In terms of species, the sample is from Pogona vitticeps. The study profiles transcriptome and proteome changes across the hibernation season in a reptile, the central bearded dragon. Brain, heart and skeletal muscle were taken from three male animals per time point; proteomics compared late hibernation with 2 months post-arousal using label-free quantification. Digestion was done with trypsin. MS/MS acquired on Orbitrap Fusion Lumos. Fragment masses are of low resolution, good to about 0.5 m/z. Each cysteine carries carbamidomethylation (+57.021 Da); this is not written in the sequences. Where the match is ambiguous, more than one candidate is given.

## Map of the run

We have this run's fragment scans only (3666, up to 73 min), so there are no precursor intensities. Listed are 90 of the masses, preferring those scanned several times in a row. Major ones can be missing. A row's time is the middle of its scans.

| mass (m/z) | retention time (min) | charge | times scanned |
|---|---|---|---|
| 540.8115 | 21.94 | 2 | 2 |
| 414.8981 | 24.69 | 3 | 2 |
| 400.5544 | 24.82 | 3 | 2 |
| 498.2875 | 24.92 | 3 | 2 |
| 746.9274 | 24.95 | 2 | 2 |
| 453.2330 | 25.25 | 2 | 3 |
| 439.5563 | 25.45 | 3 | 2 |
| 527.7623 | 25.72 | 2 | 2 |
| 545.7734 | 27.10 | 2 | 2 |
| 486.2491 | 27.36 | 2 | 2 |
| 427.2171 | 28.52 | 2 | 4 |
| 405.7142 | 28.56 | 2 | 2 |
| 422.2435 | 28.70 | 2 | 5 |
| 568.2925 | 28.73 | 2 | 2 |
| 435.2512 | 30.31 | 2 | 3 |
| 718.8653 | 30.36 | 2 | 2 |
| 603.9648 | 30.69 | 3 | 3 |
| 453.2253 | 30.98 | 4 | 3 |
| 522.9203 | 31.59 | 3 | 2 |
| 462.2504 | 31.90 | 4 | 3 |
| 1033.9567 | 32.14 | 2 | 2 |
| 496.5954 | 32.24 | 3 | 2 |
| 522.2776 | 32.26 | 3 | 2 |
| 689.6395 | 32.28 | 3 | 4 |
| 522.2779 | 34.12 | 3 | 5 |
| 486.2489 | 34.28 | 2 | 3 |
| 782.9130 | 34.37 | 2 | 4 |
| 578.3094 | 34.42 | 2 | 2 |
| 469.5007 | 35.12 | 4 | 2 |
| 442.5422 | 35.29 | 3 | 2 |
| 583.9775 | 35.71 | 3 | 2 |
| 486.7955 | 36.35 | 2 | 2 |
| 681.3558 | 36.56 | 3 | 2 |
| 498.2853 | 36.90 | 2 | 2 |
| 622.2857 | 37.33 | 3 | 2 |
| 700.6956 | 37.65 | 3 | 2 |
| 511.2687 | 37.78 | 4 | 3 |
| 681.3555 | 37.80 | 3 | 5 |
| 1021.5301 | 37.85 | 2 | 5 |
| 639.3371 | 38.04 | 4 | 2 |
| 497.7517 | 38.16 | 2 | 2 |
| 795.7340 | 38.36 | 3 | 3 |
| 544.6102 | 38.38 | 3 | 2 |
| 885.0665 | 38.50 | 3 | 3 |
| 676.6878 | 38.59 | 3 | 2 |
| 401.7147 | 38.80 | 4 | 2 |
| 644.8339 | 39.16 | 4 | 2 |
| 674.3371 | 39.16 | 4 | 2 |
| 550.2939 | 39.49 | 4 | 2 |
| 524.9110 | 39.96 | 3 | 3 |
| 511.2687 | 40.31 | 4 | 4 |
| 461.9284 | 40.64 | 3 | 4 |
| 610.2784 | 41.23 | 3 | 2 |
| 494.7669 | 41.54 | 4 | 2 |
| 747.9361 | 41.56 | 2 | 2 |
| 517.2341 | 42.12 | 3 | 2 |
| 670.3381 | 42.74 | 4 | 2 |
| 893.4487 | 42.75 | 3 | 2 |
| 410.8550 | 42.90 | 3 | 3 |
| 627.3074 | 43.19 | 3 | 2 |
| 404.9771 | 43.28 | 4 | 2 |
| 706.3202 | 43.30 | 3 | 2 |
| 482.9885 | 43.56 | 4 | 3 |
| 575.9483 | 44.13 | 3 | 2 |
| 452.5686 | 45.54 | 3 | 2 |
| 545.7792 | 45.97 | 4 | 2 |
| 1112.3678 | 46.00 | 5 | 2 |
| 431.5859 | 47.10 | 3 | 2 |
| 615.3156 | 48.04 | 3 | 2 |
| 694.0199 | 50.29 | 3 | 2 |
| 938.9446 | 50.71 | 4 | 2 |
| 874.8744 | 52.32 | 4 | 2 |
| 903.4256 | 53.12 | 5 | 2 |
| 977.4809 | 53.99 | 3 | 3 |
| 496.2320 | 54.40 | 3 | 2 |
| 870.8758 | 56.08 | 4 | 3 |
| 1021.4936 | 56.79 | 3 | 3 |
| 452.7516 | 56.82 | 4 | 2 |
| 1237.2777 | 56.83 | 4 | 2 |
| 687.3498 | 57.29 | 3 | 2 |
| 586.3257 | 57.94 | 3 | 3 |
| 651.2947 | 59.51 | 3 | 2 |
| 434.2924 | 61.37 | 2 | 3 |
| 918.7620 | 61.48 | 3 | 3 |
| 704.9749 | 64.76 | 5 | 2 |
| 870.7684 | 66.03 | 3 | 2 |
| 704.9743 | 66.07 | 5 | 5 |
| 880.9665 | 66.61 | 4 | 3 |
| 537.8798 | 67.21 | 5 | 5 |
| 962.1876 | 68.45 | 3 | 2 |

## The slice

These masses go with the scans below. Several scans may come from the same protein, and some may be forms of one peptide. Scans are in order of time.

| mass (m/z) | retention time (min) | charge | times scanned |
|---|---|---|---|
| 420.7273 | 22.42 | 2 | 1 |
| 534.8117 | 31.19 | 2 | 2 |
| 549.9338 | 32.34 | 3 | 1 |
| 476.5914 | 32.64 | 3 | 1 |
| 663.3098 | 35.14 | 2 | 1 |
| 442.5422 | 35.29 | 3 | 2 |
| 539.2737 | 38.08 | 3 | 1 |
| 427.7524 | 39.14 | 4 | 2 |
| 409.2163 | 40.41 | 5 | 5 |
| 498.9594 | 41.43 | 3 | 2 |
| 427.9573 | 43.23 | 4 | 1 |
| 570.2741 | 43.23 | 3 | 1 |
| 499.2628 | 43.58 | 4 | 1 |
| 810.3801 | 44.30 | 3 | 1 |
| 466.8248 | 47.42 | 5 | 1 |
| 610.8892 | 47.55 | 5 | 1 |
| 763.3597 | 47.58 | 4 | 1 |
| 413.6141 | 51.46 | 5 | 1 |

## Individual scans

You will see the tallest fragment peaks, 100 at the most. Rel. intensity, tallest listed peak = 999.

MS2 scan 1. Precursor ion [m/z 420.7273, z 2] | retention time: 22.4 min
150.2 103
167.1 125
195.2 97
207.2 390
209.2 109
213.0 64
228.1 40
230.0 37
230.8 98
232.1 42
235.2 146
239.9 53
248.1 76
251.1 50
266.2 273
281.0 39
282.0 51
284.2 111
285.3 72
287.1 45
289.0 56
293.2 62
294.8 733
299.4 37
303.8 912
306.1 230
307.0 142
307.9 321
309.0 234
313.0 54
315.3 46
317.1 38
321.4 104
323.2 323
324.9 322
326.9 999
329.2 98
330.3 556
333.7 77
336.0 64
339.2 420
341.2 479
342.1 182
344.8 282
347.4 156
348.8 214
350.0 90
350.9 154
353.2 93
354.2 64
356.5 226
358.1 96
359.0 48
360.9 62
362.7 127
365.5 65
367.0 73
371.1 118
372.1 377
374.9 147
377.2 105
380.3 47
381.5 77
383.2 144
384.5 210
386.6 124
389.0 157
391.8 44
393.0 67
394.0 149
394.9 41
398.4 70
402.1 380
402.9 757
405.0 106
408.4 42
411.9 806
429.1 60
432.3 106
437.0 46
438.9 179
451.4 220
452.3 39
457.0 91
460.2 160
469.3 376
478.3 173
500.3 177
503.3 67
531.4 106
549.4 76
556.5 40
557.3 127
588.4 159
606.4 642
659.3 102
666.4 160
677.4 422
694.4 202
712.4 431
Assignment: YAHKGHK - high, 98%
Source protein: Myelin basic protein (MBP, A0ABM5GB13)
Peak assignments:
y5^2+: 303.8
prec-H2O^2+: 411.9
y5: 606.4
y3: 341.2
y6: 677.4
y6^2+: 339.2
a2: 207.2
b3: 372.1
y4: 469.3
y3-H2O: 323.2
y2-H2O: 266.2
b6: 694.4
b4: 500.3
b2 or y4^2+: 235.2
b5: 557.3
y2: 284.2

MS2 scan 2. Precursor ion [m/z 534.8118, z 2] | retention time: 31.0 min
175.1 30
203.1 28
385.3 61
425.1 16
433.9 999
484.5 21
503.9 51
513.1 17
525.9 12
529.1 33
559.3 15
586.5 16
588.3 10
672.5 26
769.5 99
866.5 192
Assignment: TTPPLQAKGR - high, 99%
Source protein: Myelin basic protein (MBP, A0ABM5GB13)
Peak assignments:
y8^2+: 433.9
y8: 866.5
y7: 769.5
y7^2+: 385.3
b2: 203.1
y6: 672.5
y9^2+: 484.5
y5: 559.3

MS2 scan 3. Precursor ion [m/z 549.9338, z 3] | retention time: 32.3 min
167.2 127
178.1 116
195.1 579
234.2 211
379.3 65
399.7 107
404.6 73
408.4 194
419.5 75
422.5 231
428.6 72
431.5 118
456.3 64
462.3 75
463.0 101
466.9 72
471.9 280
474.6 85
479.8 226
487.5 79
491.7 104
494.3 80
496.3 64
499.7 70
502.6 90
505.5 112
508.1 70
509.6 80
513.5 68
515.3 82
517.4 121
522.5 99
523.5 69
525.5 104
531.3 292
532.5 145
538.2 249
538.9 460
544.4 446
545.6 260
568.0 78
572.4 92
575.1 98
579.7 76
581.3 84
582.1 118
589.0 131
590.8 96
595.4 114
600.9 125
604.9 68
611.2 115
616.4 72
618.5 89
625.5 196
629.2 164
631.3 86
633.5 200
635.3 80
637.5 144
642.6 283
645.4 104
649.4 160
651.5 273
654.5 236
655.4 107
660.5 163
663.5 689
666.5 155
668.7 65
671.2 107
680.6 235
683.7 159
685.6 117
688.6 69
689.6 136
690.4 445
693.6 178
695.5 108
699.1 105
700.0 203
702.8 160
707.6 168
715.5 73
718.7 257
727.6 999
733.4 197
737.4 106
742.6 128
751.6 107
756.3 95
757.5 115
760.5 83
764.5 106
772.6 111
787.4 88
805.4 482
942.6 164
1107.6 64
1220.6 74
Assignment: GHKGYYHDGQGTLSK - high, 99%
Source protein: Myelin basic protein (MBP, A0ABM5GB13)
Peak assignments:
y13^2+: 727.6
y12^2+: 663.5
b2: 195.1
y8: 805.4
y7: 690.4
y9^2+: 471.9
b12^2+: 651.5
b7^2+: 422.5
b8^2+: 479.8
y2: 234.2
y6: 633.5
y9: 942.6
b14-H2O^2+: 742.6
a2: 167.2
b11^2+: 600.9
b14^2+: 751.6
b13-H2O^2+: 699.1
b10^2+: 572.4
a5: 515.3
y5-H2O: 487.5
y6-NH3: 616.4
b9^2+: 508.1

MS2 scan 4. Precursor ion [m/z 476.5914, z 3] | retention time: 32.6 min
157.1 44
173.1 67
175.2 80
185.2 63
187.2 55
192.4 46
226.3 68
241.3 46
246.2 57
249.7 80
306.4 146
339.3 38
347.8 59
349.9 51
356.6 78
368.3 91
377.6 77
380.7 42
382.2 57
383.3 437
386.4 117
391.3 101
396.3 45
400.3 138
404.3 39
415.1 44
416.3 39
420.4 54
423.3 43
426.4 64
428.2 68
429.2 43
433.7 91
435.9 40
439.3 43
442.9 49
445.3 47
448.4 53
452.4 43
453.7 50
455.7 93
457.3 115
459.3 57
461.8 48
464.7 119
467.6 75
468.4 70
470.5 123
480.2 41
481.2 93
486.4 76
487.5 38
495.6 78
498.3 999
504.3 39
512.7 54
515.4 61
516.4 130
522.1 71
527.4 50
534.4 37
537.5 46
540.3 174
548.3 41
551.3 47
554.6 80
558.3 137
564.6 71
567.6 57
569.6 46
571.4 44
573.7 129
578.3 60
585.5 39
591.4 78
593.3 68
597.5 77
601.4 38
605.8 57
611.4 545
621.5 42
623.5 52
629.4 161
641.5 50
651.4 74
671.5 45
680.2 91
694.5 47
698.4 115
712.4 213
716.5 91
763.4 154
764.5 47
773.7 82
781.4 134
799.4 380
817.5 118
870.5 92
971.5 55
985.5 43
Assignment: GSKLATASTIDHAR - high, 99%
Source protein: Myelin basic protein (MBP, A0ABM5GB13)
Peak assignments:
y4: 498.3
y5: 611.4
y3: 383.3
y7: 799.4
y6: 712.4
b6-H2O: 540.3
b7: 629.4
y5^2+ or b7-H2O^2+: 306.4
y7^2+ or b9-H2O^2+: 400.3
b6: 558.3
b9: 817.5
b4: 386.4
b5: 457.3
b8-H2O: 698.4
y7-H2O^2+: 391.3
y4-NH3: 481.2
y8: 870.5
b4-H2O: 368.3
b8: 716.5
y1: 175.2
y11^2+: 578.3
y2: 246.2
y9: 971.5
b5-H2O: 439.3

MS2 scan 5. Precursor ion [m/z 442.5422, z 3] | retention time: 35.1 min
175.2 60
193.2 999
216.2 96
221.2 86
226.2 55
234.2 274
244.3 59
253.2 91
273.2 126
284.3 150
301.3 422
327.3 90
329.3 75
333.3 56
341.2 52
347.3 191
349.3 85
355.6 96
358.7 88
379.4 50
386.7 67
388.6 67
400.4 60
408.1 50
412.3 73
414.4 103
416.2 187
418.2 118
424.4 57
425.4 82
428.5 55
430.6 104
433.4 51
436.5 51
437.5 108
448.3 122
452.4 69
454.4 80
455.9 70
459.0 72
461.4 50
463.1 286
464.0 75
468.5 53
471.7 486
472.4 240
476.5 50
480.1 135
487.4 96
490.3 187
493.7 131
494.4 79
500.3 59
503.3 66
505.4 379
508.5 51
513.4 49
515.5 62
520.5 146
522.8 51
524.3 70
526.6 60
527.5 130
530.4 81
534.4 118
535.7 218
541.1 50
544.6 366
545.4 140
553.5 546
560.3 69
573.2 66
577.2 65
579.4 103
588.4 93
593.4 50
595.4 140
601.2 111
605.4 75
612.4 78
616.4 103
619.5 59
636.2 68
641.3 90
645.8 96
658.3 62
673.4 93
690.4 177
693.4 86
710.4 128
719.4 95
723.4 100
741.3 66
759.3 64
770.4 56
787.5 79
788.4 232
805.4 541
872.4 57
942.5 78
Relative to scan 3, the neutral mass is about 322.17 Da lighter. Shared peaks include that scan's y2, y7, y8, y9 and y9^2+. Shifted by that mass, divided by the ion's charge: scan 3's b12^2+ to 490.3 (b9^2+ here).
Assignment: GYYHDGQGTLSK - high, 99%
Source protein: Myelin basic protein (MBP, A0ABM5GB13)
Peak assignments:
a2: 193.2
y10^2+: 553.5
y8: 805.4
y9^2+: 471.7
y5: 505.4
y2: 234.2
y8-NH3: 788.4
y3: 347.3
b9^2+: 490.3
y7: 690.4
y4: 448.3
y6-NH3: 616.4
y5-H2O: 487.4
y7-NH3: 673.4
y5^2+: 253.2
b6: 693.4
b2: 221.2
y9: 942.5
b5: 636.2

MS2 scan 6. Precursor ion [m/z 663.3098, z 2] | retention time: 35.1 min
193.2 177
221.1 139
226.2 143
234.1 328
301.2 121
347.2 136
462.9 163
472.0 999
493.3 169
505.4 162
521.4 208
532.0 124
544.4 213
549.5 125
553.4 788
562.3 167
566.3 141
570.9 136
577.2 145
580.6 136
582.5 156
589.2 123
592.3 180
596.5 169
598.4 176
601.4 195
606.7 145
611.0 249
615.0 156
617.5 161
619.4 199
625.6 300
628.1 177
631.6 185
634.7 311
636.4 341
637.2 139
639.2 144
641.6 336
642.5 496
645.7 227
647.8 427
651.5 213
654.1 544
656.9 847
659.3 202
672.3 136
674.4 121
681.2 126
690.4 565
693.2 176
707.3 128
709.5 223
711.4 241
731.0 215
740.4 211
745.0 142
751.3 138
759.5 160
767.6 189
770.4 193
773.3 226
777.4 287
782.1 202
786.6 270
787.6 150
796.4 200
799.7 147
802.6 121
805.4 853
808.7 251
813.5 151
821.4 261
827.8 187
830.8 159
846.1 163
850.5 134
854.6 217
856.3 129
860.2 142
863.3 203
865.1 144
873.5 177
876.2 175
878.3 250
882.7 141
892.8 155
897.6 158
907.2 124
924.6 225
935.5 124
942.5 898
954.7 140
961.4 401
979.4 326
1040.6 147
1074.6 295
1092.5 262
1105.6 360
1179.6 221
The same neutral mass as scan 5, at another charge and at about the same time. Recurring here: scan 5's y2, y3, y5, y7, y8, y9, y9^2+ and y10^2+.
Assignment: GYYHDGQGTLSK - high, 99%
Source protein: Myelin basic protein (MBP, A0ABM5GB13)
Peak assignments:
y9^2+: 472.0
y9: 942.5
y8: 805.4
y10^2+: 553.4
y7: 690.4
prec-H2O^2+: 654.1
b9-H2O: 961.4
y10: 1105.6
b5: 636.4
y2: 234.1
b9: 979.4
y11^2+: 634.7
b10: 1092.5
b7: 821.4
b8: 878.3
b11: 1179.6
b4: 521.4
a2: 193.2
b6: 693.2
y5: 505.4
b5 isotope: 637.2
b2: 221.1
y3: 347.2

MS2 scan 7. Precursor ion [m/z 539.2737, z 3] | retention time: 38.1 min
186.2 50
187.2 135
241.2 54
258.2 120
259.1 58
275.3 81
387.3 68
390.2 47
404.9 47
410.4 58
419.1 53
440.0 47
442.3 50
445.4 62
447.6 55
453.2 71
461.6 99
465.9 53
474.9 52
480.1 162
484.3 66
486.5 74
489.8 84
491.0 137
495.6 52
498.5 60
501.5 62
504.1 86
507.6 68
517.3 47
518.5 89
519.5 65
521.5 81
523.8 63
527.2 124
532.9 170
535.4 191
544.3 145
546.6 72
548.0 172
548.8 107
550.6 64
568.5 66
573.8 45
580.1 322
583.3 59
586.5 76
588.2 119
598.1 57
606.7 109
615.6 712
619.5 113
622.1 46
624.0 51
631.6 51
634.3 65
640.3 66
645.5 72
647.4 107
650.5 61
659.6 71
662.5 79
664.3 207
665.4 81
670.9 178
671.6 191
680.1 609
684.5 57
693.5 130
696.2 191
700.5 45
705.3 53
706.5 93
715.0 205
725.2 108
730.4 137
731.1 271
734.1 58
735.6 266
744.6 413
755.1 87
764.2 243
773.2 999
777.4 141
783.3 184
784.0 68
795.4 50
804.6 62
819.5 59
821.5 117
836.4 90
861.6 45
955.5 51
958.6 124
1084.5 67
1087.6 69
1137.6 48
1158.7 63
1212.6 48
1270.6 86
Assignment: AGEEAAEHQFTGIKK - high, 99%
Source protein: Up-regulated during skeletal muscle growth protein 5 (USMG5, A0A6J0T7P9)
Peak assignments:
y14^2+: 773.2
y11^2+: 615.6
y12^2+: 680.1
y13^2+: 744.6
y10^2+: 580.1
b14^2+ or y13-H2O^2+: 735.6
y9-H2O^2+ or b10^2+: 535.4
b13^2+: 671.6
y8^2+: 480.1
y9^2+: 544.3
b8-H2O: 777.4
y6: 693.5
y8: 958.6
b3 or y2-NH3: 258.2
y7: 821.5
y2: 275.3
b11^2+: 586.5
y5: 546.6
y9: 1087.6
y10: 1158.7
y4: 445.4
b8: 795.4

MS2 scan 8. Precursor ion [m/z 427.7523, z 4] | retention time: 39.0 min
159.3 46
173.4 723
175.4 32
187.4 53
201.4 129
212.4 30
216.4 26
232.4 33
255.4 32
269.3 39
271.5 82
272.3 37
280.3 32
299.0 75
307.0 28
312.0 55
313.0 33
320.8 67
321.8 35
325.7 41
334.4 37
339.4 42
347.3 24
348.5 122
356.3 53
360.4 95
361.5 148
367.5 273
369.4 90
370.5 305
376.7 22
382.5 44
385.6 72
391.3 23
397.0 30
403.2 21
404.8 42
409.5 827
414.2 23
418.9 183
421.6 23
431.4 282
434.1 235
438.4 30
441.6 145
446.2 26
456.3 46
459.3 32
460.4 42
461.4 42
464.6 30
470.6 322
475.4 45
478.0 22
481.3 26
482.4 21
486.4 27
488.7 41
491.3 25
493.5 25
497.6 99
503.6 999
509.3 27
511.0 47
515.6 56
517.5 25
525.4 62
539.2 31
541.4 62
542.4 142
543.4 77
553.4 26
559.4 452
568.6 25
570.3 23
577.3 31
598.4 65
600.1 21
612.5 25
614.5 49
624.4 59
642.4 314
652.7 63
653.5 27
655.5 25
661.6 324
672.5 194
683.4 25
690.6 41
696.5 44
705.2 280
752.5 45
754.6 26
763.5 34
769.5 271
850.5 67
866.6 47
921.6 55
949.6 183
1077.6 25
Compared with scan 2, this peptide measures about 639.37 Da heavier. Shared peaks include that scan's y5, y6, y7, y8 and y8^2+. Shifted by that mass, divided by the ion's charge: that scan's y7^2+ to 705.2 (y13^2+ here).
Assignment: SIVSPRTTPPLQAKGR - high, 99%
Source protein: Myelin basic protein (MBP, A0ABM5GB13)
Peak assignments:
y14^3+: 503.6
y5: 559.4
y12^2+: 661.6
b9^2+ or y13^3+: 470.6
y4: 431.4
y13^2+: 705.2
y7: 769.5
y8^2+: 434.1
y6: 672.5
y12^3+: 441.6
y5-NH3: 542.4
y3: 360.4
b4-H2O: 369.4
y8: 866.6
y6-NH3: 655.5

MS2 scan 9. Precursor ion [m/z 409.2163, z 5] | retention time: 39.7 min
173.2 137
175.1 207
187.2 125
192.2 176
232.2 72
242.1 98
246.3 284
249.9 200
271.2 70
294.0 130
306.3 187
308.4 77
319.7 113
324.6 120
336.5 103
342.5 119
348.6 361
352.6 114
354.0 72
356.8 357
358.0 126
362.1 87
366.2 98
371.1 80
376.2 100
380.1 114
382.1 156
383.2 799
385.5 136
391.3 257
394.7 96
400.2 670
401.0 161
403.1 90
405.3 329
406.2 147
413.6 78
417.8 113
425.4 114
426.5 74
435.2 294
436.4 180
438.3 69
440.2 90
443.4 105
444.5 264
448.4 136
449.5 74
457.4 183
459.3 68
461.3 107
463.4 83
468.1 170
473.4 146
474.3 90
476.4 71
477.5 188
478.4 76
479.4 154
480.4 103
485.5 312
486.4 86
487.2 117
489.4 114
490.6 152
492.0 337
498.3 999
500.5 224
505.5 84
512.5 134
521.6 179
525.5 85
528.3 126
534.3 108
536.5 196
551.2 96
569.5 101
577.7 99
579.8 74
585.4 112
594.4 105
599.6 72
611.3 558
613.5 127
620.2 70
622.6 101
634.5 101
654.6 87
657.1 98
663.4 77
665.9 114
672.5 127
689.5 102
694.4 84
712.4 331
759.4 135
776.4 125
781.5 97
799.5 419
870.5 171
Relative to scan 4, the neutral mass is about 614.29 Da heavier. Shared peaks include that scan's y2, y3, y4, y5, y6, y7 and y8.
Assignment: SSFRHGSKLATASTIDHAR - high, 99%
Source protein: Myelin basic protein (MBP, A0ABM5GB13)
Peak assignments:
y4: 498.3
y3: 383.2
y7^2+: 400.2
y5: 611.3
y7: 799.5
y10^3+: 348.6
y6^2+: 356.8
b9-H2O^2+: 492.0
y6: 712.4
y2: 246.3
y1 or b2: 175.1
b10^2+: 536.5
y8: 870.5
b7: 759.4
b13^2+: 665.9
b12^2+: 622.6
y3-NH3: 366.2
y6-H2O: 694.4
b5^2+: 308.4

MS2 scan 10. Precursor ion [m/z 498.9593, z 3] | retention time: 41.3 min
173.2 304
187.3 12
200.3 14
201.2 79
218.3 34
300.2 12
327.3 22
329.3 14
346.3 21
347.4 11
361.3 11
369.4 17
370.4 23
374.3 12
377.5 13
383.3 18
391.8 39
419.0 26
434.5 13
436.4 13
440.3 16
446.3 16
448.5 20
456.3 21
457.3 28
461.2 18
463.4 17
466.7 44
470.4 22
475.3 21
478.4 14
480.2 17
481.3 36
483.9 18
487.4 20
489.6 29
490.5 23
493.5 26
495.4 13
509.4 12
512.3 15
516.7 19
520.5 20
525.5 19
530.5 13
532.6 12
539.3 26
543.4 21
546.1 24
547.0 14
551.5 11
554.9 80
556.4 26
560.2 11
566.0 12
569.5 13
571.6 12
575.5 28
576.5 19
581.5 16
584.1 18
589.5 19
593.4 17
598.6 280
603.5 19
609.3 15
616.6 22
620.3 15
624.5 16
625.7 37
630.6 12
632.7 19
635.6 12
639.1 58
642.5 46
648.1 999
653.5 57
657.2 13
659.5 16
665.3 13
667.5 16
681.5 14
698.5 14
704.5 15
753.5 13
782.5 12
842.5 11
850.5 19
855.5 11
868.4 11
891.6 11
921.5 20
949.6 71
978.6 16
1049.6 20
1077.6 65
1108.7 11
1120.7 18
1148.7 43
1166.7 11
Relative to scan 8, the neutral mass is about 213.12 Da lighter. Shifted by that mass, divided by the ion's charge: that scan's y4 to 218.3 (y2 here), y5 to 346.3 (y3 here), y7 to 556.4 (y5 here), y8 to 653.5 (y6 here), y8^2+ to 327.3 (y6^2+ here).
Assignment: SIVSPRTTPPLQAK - high, 99%
Source protein: Myelin basic protein (MBP, A0ABM5GB13)
Peak assignments:
y12^2+: 648.1
a2: 173.2
y11^2+: 598.6
y10^2+: 554.9
y6: 653.5
y2: 218.3
b11^2+: 575.5
y5: 556.4
y6^2+: 327.3
y3: 346.3

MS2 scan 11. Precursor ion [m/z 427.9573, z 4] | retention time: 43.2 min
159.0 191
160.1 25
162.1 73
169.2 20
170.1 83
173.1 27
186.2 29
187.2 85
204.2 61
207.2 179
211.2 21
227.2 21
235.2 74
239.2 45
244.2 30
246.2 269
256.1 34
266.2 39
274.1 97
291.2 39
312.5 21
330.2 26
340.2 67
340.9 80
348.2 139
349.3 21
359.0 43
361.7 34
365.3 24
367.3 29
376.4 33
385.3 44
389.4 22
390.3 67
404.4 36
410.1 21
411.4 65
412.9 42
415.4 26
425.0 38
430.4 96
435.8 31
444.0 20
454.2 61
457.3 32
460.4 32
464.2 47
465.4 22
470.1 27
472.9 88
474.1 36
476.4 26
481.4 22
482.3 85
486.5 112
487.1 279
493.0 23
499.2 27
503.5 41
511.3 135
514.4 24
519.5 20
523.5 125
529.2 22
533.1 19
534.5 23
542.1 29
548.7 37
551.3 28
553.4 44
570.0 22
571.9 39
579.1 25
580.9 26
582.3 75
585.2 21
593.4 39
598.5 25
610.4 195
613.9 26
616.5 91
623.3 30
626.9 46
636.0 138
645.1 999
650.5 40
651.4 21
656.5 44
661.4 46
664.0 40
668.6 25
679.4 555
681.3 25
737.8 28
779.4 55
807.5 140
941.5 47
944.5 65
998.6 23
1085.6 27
Assignment: FSWGGETHKPAYGSGK - high, 99%
Source protein: Myelin basic protein (MBP, A0ABM5GB13)
Peak assignments:
y13^2+: 645.1
y7: 679.4
W immonium: 159.0
a2: 207.2
y8: 807.5
y4: 348.2
y13-H2O^2+: 636.0
y5: 511.3
y10^2+: 523.5
y3-NH3: 274.1
y13^3+: 430.4
y12^2+: 616.5
y9^2+: 472.9
y2-NH3: 187.2
y6: 582.3
b2: 235.2
y9: 944.5
y2: 204.2
y7-H2O: 661.4
y3: 291.2
y2-H2O: 186.2
y4-H2O: 330.2

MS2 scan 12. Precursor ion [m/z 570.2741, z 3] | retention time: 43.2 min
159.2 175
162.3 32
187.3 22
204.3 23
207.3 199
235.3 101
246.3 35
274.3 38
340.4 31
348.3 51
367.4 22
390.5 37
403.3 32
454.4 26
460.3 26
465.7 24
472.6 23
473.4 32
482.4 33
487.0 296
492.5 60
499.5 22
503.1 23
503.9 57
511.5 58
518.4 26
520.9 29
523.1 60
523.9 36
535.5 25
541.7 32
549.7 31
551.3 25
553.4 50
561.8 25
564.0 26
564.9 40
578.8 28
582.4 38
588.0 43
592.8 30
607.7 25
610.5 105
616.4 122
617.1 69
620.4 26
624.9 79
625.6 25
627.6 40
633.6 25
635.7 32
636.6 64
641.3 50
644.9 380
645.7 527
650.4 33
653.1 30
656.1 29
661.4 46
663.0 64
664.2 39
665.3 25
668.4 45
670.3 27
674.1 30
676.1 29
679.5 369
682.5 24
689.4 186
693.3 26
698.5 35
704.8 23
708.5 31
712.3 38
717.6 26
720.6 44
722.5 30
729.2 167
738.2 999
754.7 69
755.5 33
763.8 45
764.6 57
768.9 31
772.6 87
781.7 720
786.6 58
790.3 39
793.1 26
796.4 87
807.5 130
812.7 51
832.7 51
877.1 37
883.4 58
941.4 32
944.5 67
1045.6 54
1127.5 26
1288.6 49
The same neutral mass as scan 11, in a different charge state and at about the same time. The peaks in common include scan 11's y4, y5, y6, y7, y8, y9, y12^2+ and y13^2+.
Assignment: FSWGGETHKPAYGSGK - high, 99%
Source protein: Myelin basic protein (MBP, A0ABM5GB13)
Peak assignments:
y14^2+: 738.2
y15^2+: 781.7
y13^2+: 644.9
y7: 679.5
a2: 207.3
W immonium: 159.2
y14-H2O^2+: 729.2
y8: 807.5
y12^2+: 616.4
b2: 235.3
y15-H2O^2+: 772.6
y9: 944.5
y5: 511.5
y10: 1045.6
y4: 348.3
y13: 1288.6
y6: 582.4
b3-H2O: 403.3
b10: 1127.5
b4-H2O: 460.3
b5: 535.5
y2: 204.3

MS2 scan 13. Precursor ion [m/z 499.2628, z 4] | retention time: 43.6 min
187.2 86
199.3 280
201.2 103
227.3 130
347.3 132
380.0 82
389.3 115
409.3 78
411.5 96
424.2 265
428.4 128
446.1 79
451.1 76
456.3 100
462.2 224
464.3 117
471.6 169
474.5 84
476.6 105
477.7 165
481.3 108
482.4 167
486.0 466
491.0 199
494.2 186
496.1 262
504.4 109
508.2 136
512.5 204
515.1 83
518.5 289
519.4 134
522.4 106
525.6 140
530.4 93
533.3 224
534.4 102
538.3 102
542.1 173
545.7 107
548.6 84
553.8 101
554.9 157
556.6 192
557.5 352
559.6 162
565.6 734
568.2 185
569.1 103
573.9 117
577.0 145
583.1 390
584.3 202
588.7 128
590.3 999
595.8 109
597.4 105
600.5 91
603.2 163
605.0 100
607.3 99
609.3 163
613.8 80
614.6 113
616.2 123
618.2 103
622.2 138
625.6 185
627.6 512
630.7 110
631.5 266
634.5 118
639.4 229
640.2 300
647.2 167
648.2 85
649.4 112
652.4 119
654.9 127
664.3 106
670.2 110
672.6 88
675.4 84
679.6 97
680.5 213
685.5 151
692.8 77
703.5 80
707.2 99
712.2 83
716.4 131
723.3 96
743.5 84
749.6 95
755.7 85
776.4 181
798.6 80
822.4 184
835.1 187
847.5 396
Assignment: LLVDGHVENAVAEEKSQR - high, 98%
Source protein: Alpha-taxilin (TXLNA, A0A6J0U640)
Peak assignments:
y16^3+: 590.3
y17^3+: 627.6
y7: 847.5
y12^2+: 680.5
y15^2+: 835.1
y6: 776.4
y5: 647.2
b2: 227.3
y5 isotope: 648.2

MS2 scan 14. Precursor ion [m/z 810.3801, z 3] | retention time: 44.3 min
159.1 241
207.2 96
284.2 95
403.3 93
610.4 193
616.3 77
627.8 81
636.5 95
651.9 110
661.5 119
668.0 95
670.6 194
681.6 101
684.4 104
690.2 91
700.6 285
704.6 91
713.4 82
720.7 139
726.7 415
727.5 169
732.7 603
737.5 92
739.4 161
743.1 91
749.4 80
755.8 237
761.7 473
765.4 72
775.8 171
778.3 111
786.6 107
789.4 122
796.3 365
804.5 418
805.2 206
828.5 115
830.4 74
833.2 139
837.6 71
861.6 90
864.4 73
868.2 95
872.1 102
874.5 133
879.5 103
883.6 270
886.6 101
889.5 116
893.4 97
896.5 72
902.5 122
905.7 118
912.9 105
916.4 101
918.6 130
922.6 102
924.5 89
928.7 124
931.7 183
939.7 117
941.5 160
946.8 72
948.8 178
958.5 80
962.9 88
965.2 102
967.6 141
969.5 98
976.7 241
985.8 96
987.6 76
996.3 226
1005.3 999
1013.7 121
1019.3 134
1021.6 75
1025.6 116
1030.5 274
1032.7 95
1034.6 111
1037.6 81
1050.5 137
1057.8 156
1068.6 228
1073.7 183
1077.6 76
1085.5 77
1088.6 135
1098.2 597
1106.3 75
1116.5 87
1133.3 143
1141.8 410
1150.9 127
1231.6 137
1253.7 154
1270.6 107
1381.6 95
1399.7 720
Compared with scan 12, this peptide measures about 720.32 Da heavier. Shifted by that mass, divided by the ion's charge: that scan's y2 to 924.5 (y7 here), y4 to 1068.6 (y9 here), y5 to 1231.6 (y10 here), y7 to 1399.7 (y12 here), y12^2+ to 976.7 (y17^2+ here).
Assignment: FSWGGETHKPAYGSGKYYEHK - high, 98%
Source protein: Myelin basic protein (MBP, A0ABM5GB13)
Peak assignments:
y18^2+: 1005.3
y12: 1399.7
y19^3+: 732.7
y19^2+: 1098.2
y20^3+ or b20^3+: 761.7
prec-H2O^3+: 804.5
y20^2+: 1141.8
y12^2+: 700.6
b9: 1030.5
y15^2+: 883.6
y17^2+: 976.7
W immonium: 159.1
y9: 1068.6
y18^3+: 670.6
b19^2+: 1073.7
y5: 739.4
y14^2+: 833.2
y10: 1231.6
b8: 902.5
y11^2+: 651.9
b12^2+: 681.6
y3^2+ or a2: 207.2
y2: 284.2
y7: 924.5
y10^2+: 616.3
b7: 765.4

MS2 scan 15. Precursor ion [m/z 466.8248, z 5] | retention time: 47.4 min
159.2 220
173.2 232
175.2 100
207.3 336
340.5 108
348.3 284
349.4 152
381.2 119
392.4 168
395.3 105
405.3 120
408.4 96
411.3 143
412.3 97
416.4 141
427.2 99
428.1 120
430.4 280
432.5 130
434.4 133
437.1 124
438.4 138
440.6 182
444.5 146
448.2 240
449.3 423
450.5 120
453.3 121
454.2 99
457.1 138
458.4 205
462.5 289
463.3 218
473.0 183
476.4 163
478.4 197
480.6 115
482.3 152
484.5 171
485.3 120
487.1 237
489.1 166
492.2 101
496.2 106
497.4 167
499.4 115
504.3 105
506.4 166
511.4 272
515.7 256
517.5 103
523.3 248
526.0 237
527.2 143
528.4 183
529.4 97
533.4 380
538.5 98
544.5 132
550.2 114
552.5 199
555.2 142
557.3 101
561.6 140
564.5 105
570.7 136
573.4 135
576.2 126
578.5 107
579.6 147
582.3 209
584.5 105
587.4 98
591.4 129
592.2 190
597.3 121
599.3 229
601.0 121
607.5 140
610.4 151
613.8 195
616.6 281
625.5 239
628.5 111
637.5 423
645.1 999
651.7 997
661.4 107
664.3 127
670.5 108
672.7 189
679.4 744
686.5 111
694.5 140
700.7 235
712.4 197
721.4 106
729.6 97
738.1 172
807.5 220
Compared with scan 12, this peptide measures about 621.29 Da heavier. Shared peaks include that scan's y4, y6, y7, y8, y13^2+ and y14^2+.
Assignment: GSSFSRFSWGGETHKPAYGSGK - high, 99%
Source protein: Myelin basic protein (MBP, A0ABM5GB13)
Peak assignments:
y13^2+: 645.1
y18^3+: 651.7
y7: 679.4
y4: 348.3
b5-H2O: 448.2
W immonium: 159.2
y8: 807.5
y6: 582.3
y14^2+: 738.1

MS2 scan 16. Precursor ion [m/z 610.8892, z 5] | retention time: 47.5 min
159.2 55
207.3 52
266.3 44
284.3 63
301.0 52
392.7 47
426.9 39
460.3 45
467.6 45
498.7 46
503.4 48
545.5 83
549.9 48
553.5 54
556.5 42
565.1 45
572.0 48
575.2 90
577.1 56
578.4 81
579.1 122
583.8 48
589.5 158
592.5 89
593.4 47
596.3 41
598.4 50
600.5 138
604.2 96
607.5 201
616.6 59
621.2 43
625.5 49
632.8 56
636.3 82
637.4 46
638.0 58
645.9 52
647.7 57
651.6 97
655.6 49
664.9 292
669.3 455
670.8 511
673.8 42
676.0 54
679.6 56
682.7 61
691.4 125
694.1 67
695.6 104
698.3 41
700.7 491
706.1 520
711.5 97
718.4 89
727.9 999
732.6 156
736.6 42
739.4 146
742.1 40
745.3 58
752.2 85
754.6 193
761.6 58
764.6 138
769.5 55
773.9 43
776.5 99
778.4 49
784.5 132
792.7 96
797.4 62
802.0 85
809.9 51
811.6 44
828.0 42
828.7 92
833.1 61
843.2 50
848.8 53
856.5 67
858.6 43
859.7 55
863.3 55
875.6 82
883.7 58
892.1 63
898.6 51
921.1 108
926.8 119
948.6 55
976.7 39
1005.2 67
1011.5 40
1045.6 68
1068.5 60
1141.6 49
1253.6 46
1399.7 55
Compared with scan 14, this peptide measures about 621.29 Da heavier. Recurring here: that scan's y9, y12, y12^2+, y14^2+, y17^2+, y18^3+, y19^3+ and y20^2+.
Assignment: GSSFSRFSWGGETHKPAYGSGKYYEHK - high, 99%
Source protein: Myelin basic protein (MBP, A0ABM5GB13)
Peak assignments:
y18^3+: 670.8
y12^2+: 700.7
y15^3+: 589.5
y19^3+: 732.6
y5: 739.4
y13^2+: 764.6
b11^2+: 579.1
y17^3+: 651.6
b6-H2O: 604.2
b7-NH3: 752.2
b8: 856.5
y2: 284.3
y14^2+: 833.1
y9: 1068.5
b7: 769.5
W immonium: 159.2
y12: 1399.7
y20^2+: 1141.6
y8: 1011.5
y17^2+: 976.7

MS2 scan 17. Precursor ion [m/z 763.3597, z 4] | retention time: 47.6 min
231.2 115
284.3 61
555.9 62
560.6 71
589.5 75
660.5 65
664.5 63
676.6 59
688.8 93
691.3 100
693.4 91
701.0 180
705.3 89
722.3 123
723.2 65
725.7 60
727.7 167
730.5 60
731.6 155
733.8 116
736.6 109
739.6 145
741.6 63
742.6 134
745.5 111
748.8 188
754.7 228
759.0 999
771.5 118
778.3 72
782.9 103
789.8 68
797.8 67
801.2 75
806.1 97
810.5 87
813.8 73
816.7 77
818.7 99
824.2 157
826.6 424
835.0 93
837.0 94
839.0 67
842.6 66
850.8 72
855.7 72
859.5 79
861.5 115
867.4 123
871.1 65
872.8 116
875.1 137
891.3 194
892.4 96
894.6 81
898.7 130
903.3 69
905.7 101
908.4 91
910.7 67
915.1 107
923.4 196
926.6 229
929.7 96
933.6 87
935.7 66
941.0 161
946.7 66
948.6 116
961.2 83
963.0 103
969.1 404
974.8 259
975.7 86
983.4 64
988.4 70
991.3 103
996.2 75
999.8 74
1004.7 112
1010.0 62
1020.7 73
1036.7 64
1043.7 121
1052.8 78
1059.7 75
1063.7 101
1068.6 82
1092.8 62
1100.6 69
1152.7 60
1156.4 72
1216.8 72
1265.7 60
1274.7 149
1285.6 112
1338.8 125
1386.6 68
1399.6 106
Same neutral mass as scan 16, at another charge and at about the same time. The peaks in common include that scan's y2, y5, y9 and y12.
Assignment: GSSFSRFSWGGETHKPAYGSGKYYEHK - high, 99%
Source protein: Myelin basic protein (MBP, A0ABM5GB13)
Peak assignments:
prec-H2O^4+: 759.0
b15^2+: 826.6
b26^3+: 969.1
b25^3+: 923.4
y5: 739.6
y5-NH3: 722.3
y6: 867.4
b12 or y11-NH3: 1285.6
y12: 1399.6
y21^3+: 810.5
y9: 1068.6
b19^2+: 1020.7
b13: 1386.6
b17^2+: 910.7
y5-NH3 isotope: 723.2
y2: 284.3

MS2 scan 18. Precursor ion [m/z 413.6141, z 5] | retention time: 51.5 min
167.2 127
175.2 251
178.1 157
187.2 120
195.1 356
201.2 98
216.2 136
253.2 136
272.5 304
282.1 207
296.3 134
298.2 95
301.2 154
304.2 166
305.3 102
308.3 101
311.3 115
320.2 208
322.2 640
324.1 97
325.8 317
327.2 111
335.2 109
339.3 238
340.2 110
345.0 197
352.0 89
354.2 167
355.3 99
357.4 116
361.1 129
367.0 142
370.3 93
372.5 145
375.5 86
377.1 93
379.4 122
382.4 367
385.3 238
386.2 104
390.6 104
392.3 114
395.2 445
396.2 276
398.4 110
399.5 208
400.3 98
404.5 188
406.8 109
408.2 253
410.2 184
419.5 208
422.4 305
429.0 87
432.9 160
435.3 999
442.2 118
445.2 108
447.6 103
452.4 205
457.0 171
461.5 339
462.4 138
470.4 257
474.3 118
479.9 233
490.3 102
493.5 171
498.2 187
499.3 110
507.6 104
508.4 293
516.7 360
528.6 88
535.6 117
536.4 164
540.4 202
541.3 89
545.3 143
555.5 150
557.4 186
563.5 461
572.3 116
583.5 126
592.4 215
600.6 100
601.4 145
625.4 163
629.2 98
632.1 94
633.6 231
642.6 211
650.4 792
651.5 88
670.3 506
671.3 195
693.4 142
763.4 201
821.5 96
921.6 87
Compared with scan 3, the neutral mass is about 416.25 Da heavier. Shared peaks include that scan's b2, b7^2+, b9^2+ and b10^2+. Moved by the same mass: that scan's y2 to 650.4 (y5 here).
Assignment: GHKGYYHDGQGTLSKIFR - high, 99%
Source protein: Myelin basic protein (MBP, A0ABM5GB13)
Peak assignments:
y3: 435.3
y5: 650.4
y2: 322.2
y4: 563.5
b2: 195.1
y8^2+: 461.5
y5^2+: 325.8
b7^2+: 422.4
b9^2+: 508.4
y1: 175.2
y6: 763.4
y2-H2O: 304.2
a2: 167.2
b10^2+: 572.3
y8: 921.6

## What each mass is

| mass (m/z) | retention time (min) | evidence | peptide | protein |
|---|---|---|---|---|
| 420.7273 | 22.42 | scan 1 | YAHKGHK | MBP |
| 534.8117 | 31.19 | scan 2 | TTPPLQAKGR | MBP |
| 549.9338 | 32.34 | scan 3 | GHKGYYHDGQGTLSK | MBP |
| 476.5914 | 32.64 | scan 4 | GSKLATASTIDHAR | MBP |
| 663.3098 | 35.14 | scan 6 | GYYHDGQGTLSK | MBP |
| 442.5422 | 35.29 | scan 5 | GYYHDGQGTLSK | MBP |
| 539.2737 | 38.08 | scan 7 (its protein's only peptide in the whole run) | AGEEAAEHQFTGIKK | USMG5 (rests on one peptide) |
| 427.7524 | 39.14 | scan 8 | SIVSPRTTPPLQAKGR | MBP |
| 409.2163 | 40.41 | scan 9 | SSFRHGSKLATASTIDHAR | MBP |
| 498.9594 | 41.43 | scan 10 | SIVSPRTTPPLQAK | MBP |
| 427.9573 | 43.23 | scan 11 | FSWGGETHKPAYGSGK | MBP |
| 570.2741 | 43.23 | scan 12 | FSWGGETHKPAYGSGK | MBP |
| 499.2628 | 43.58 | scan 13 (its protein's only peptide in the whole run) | LLVDGHVENAVAEEKSQR | TXLNA (rests on one peptide) |
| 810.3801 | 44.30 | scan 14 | FSWGGETHKPAYGSGKYYEHK | MBP |
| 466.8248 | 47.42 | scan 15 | GSSFSRFSWGGETHKPAYGSGK | MBP |
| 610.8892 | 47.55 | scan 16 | GSSFSRFSWGGETHKPAYGSGKYYEHK | MBP |
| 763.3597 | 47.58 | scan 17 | GSSFSRFSWGGETHKPAYGSGKYYEHK | MBP |
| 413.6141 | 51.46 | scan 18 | GHKGYYHDGQGTLSKIFR | MBP |

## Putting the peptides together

- Scans 1, 2, 3, 4, 5, 6, 8, 9, 10, 11, 12, 14, 15, 16, 17 and 18: 13 peptides of Myelin basic protein (MBP, A0ABM5GB13). These scans cover residues 141-159 and 285-349 of its 368 residues.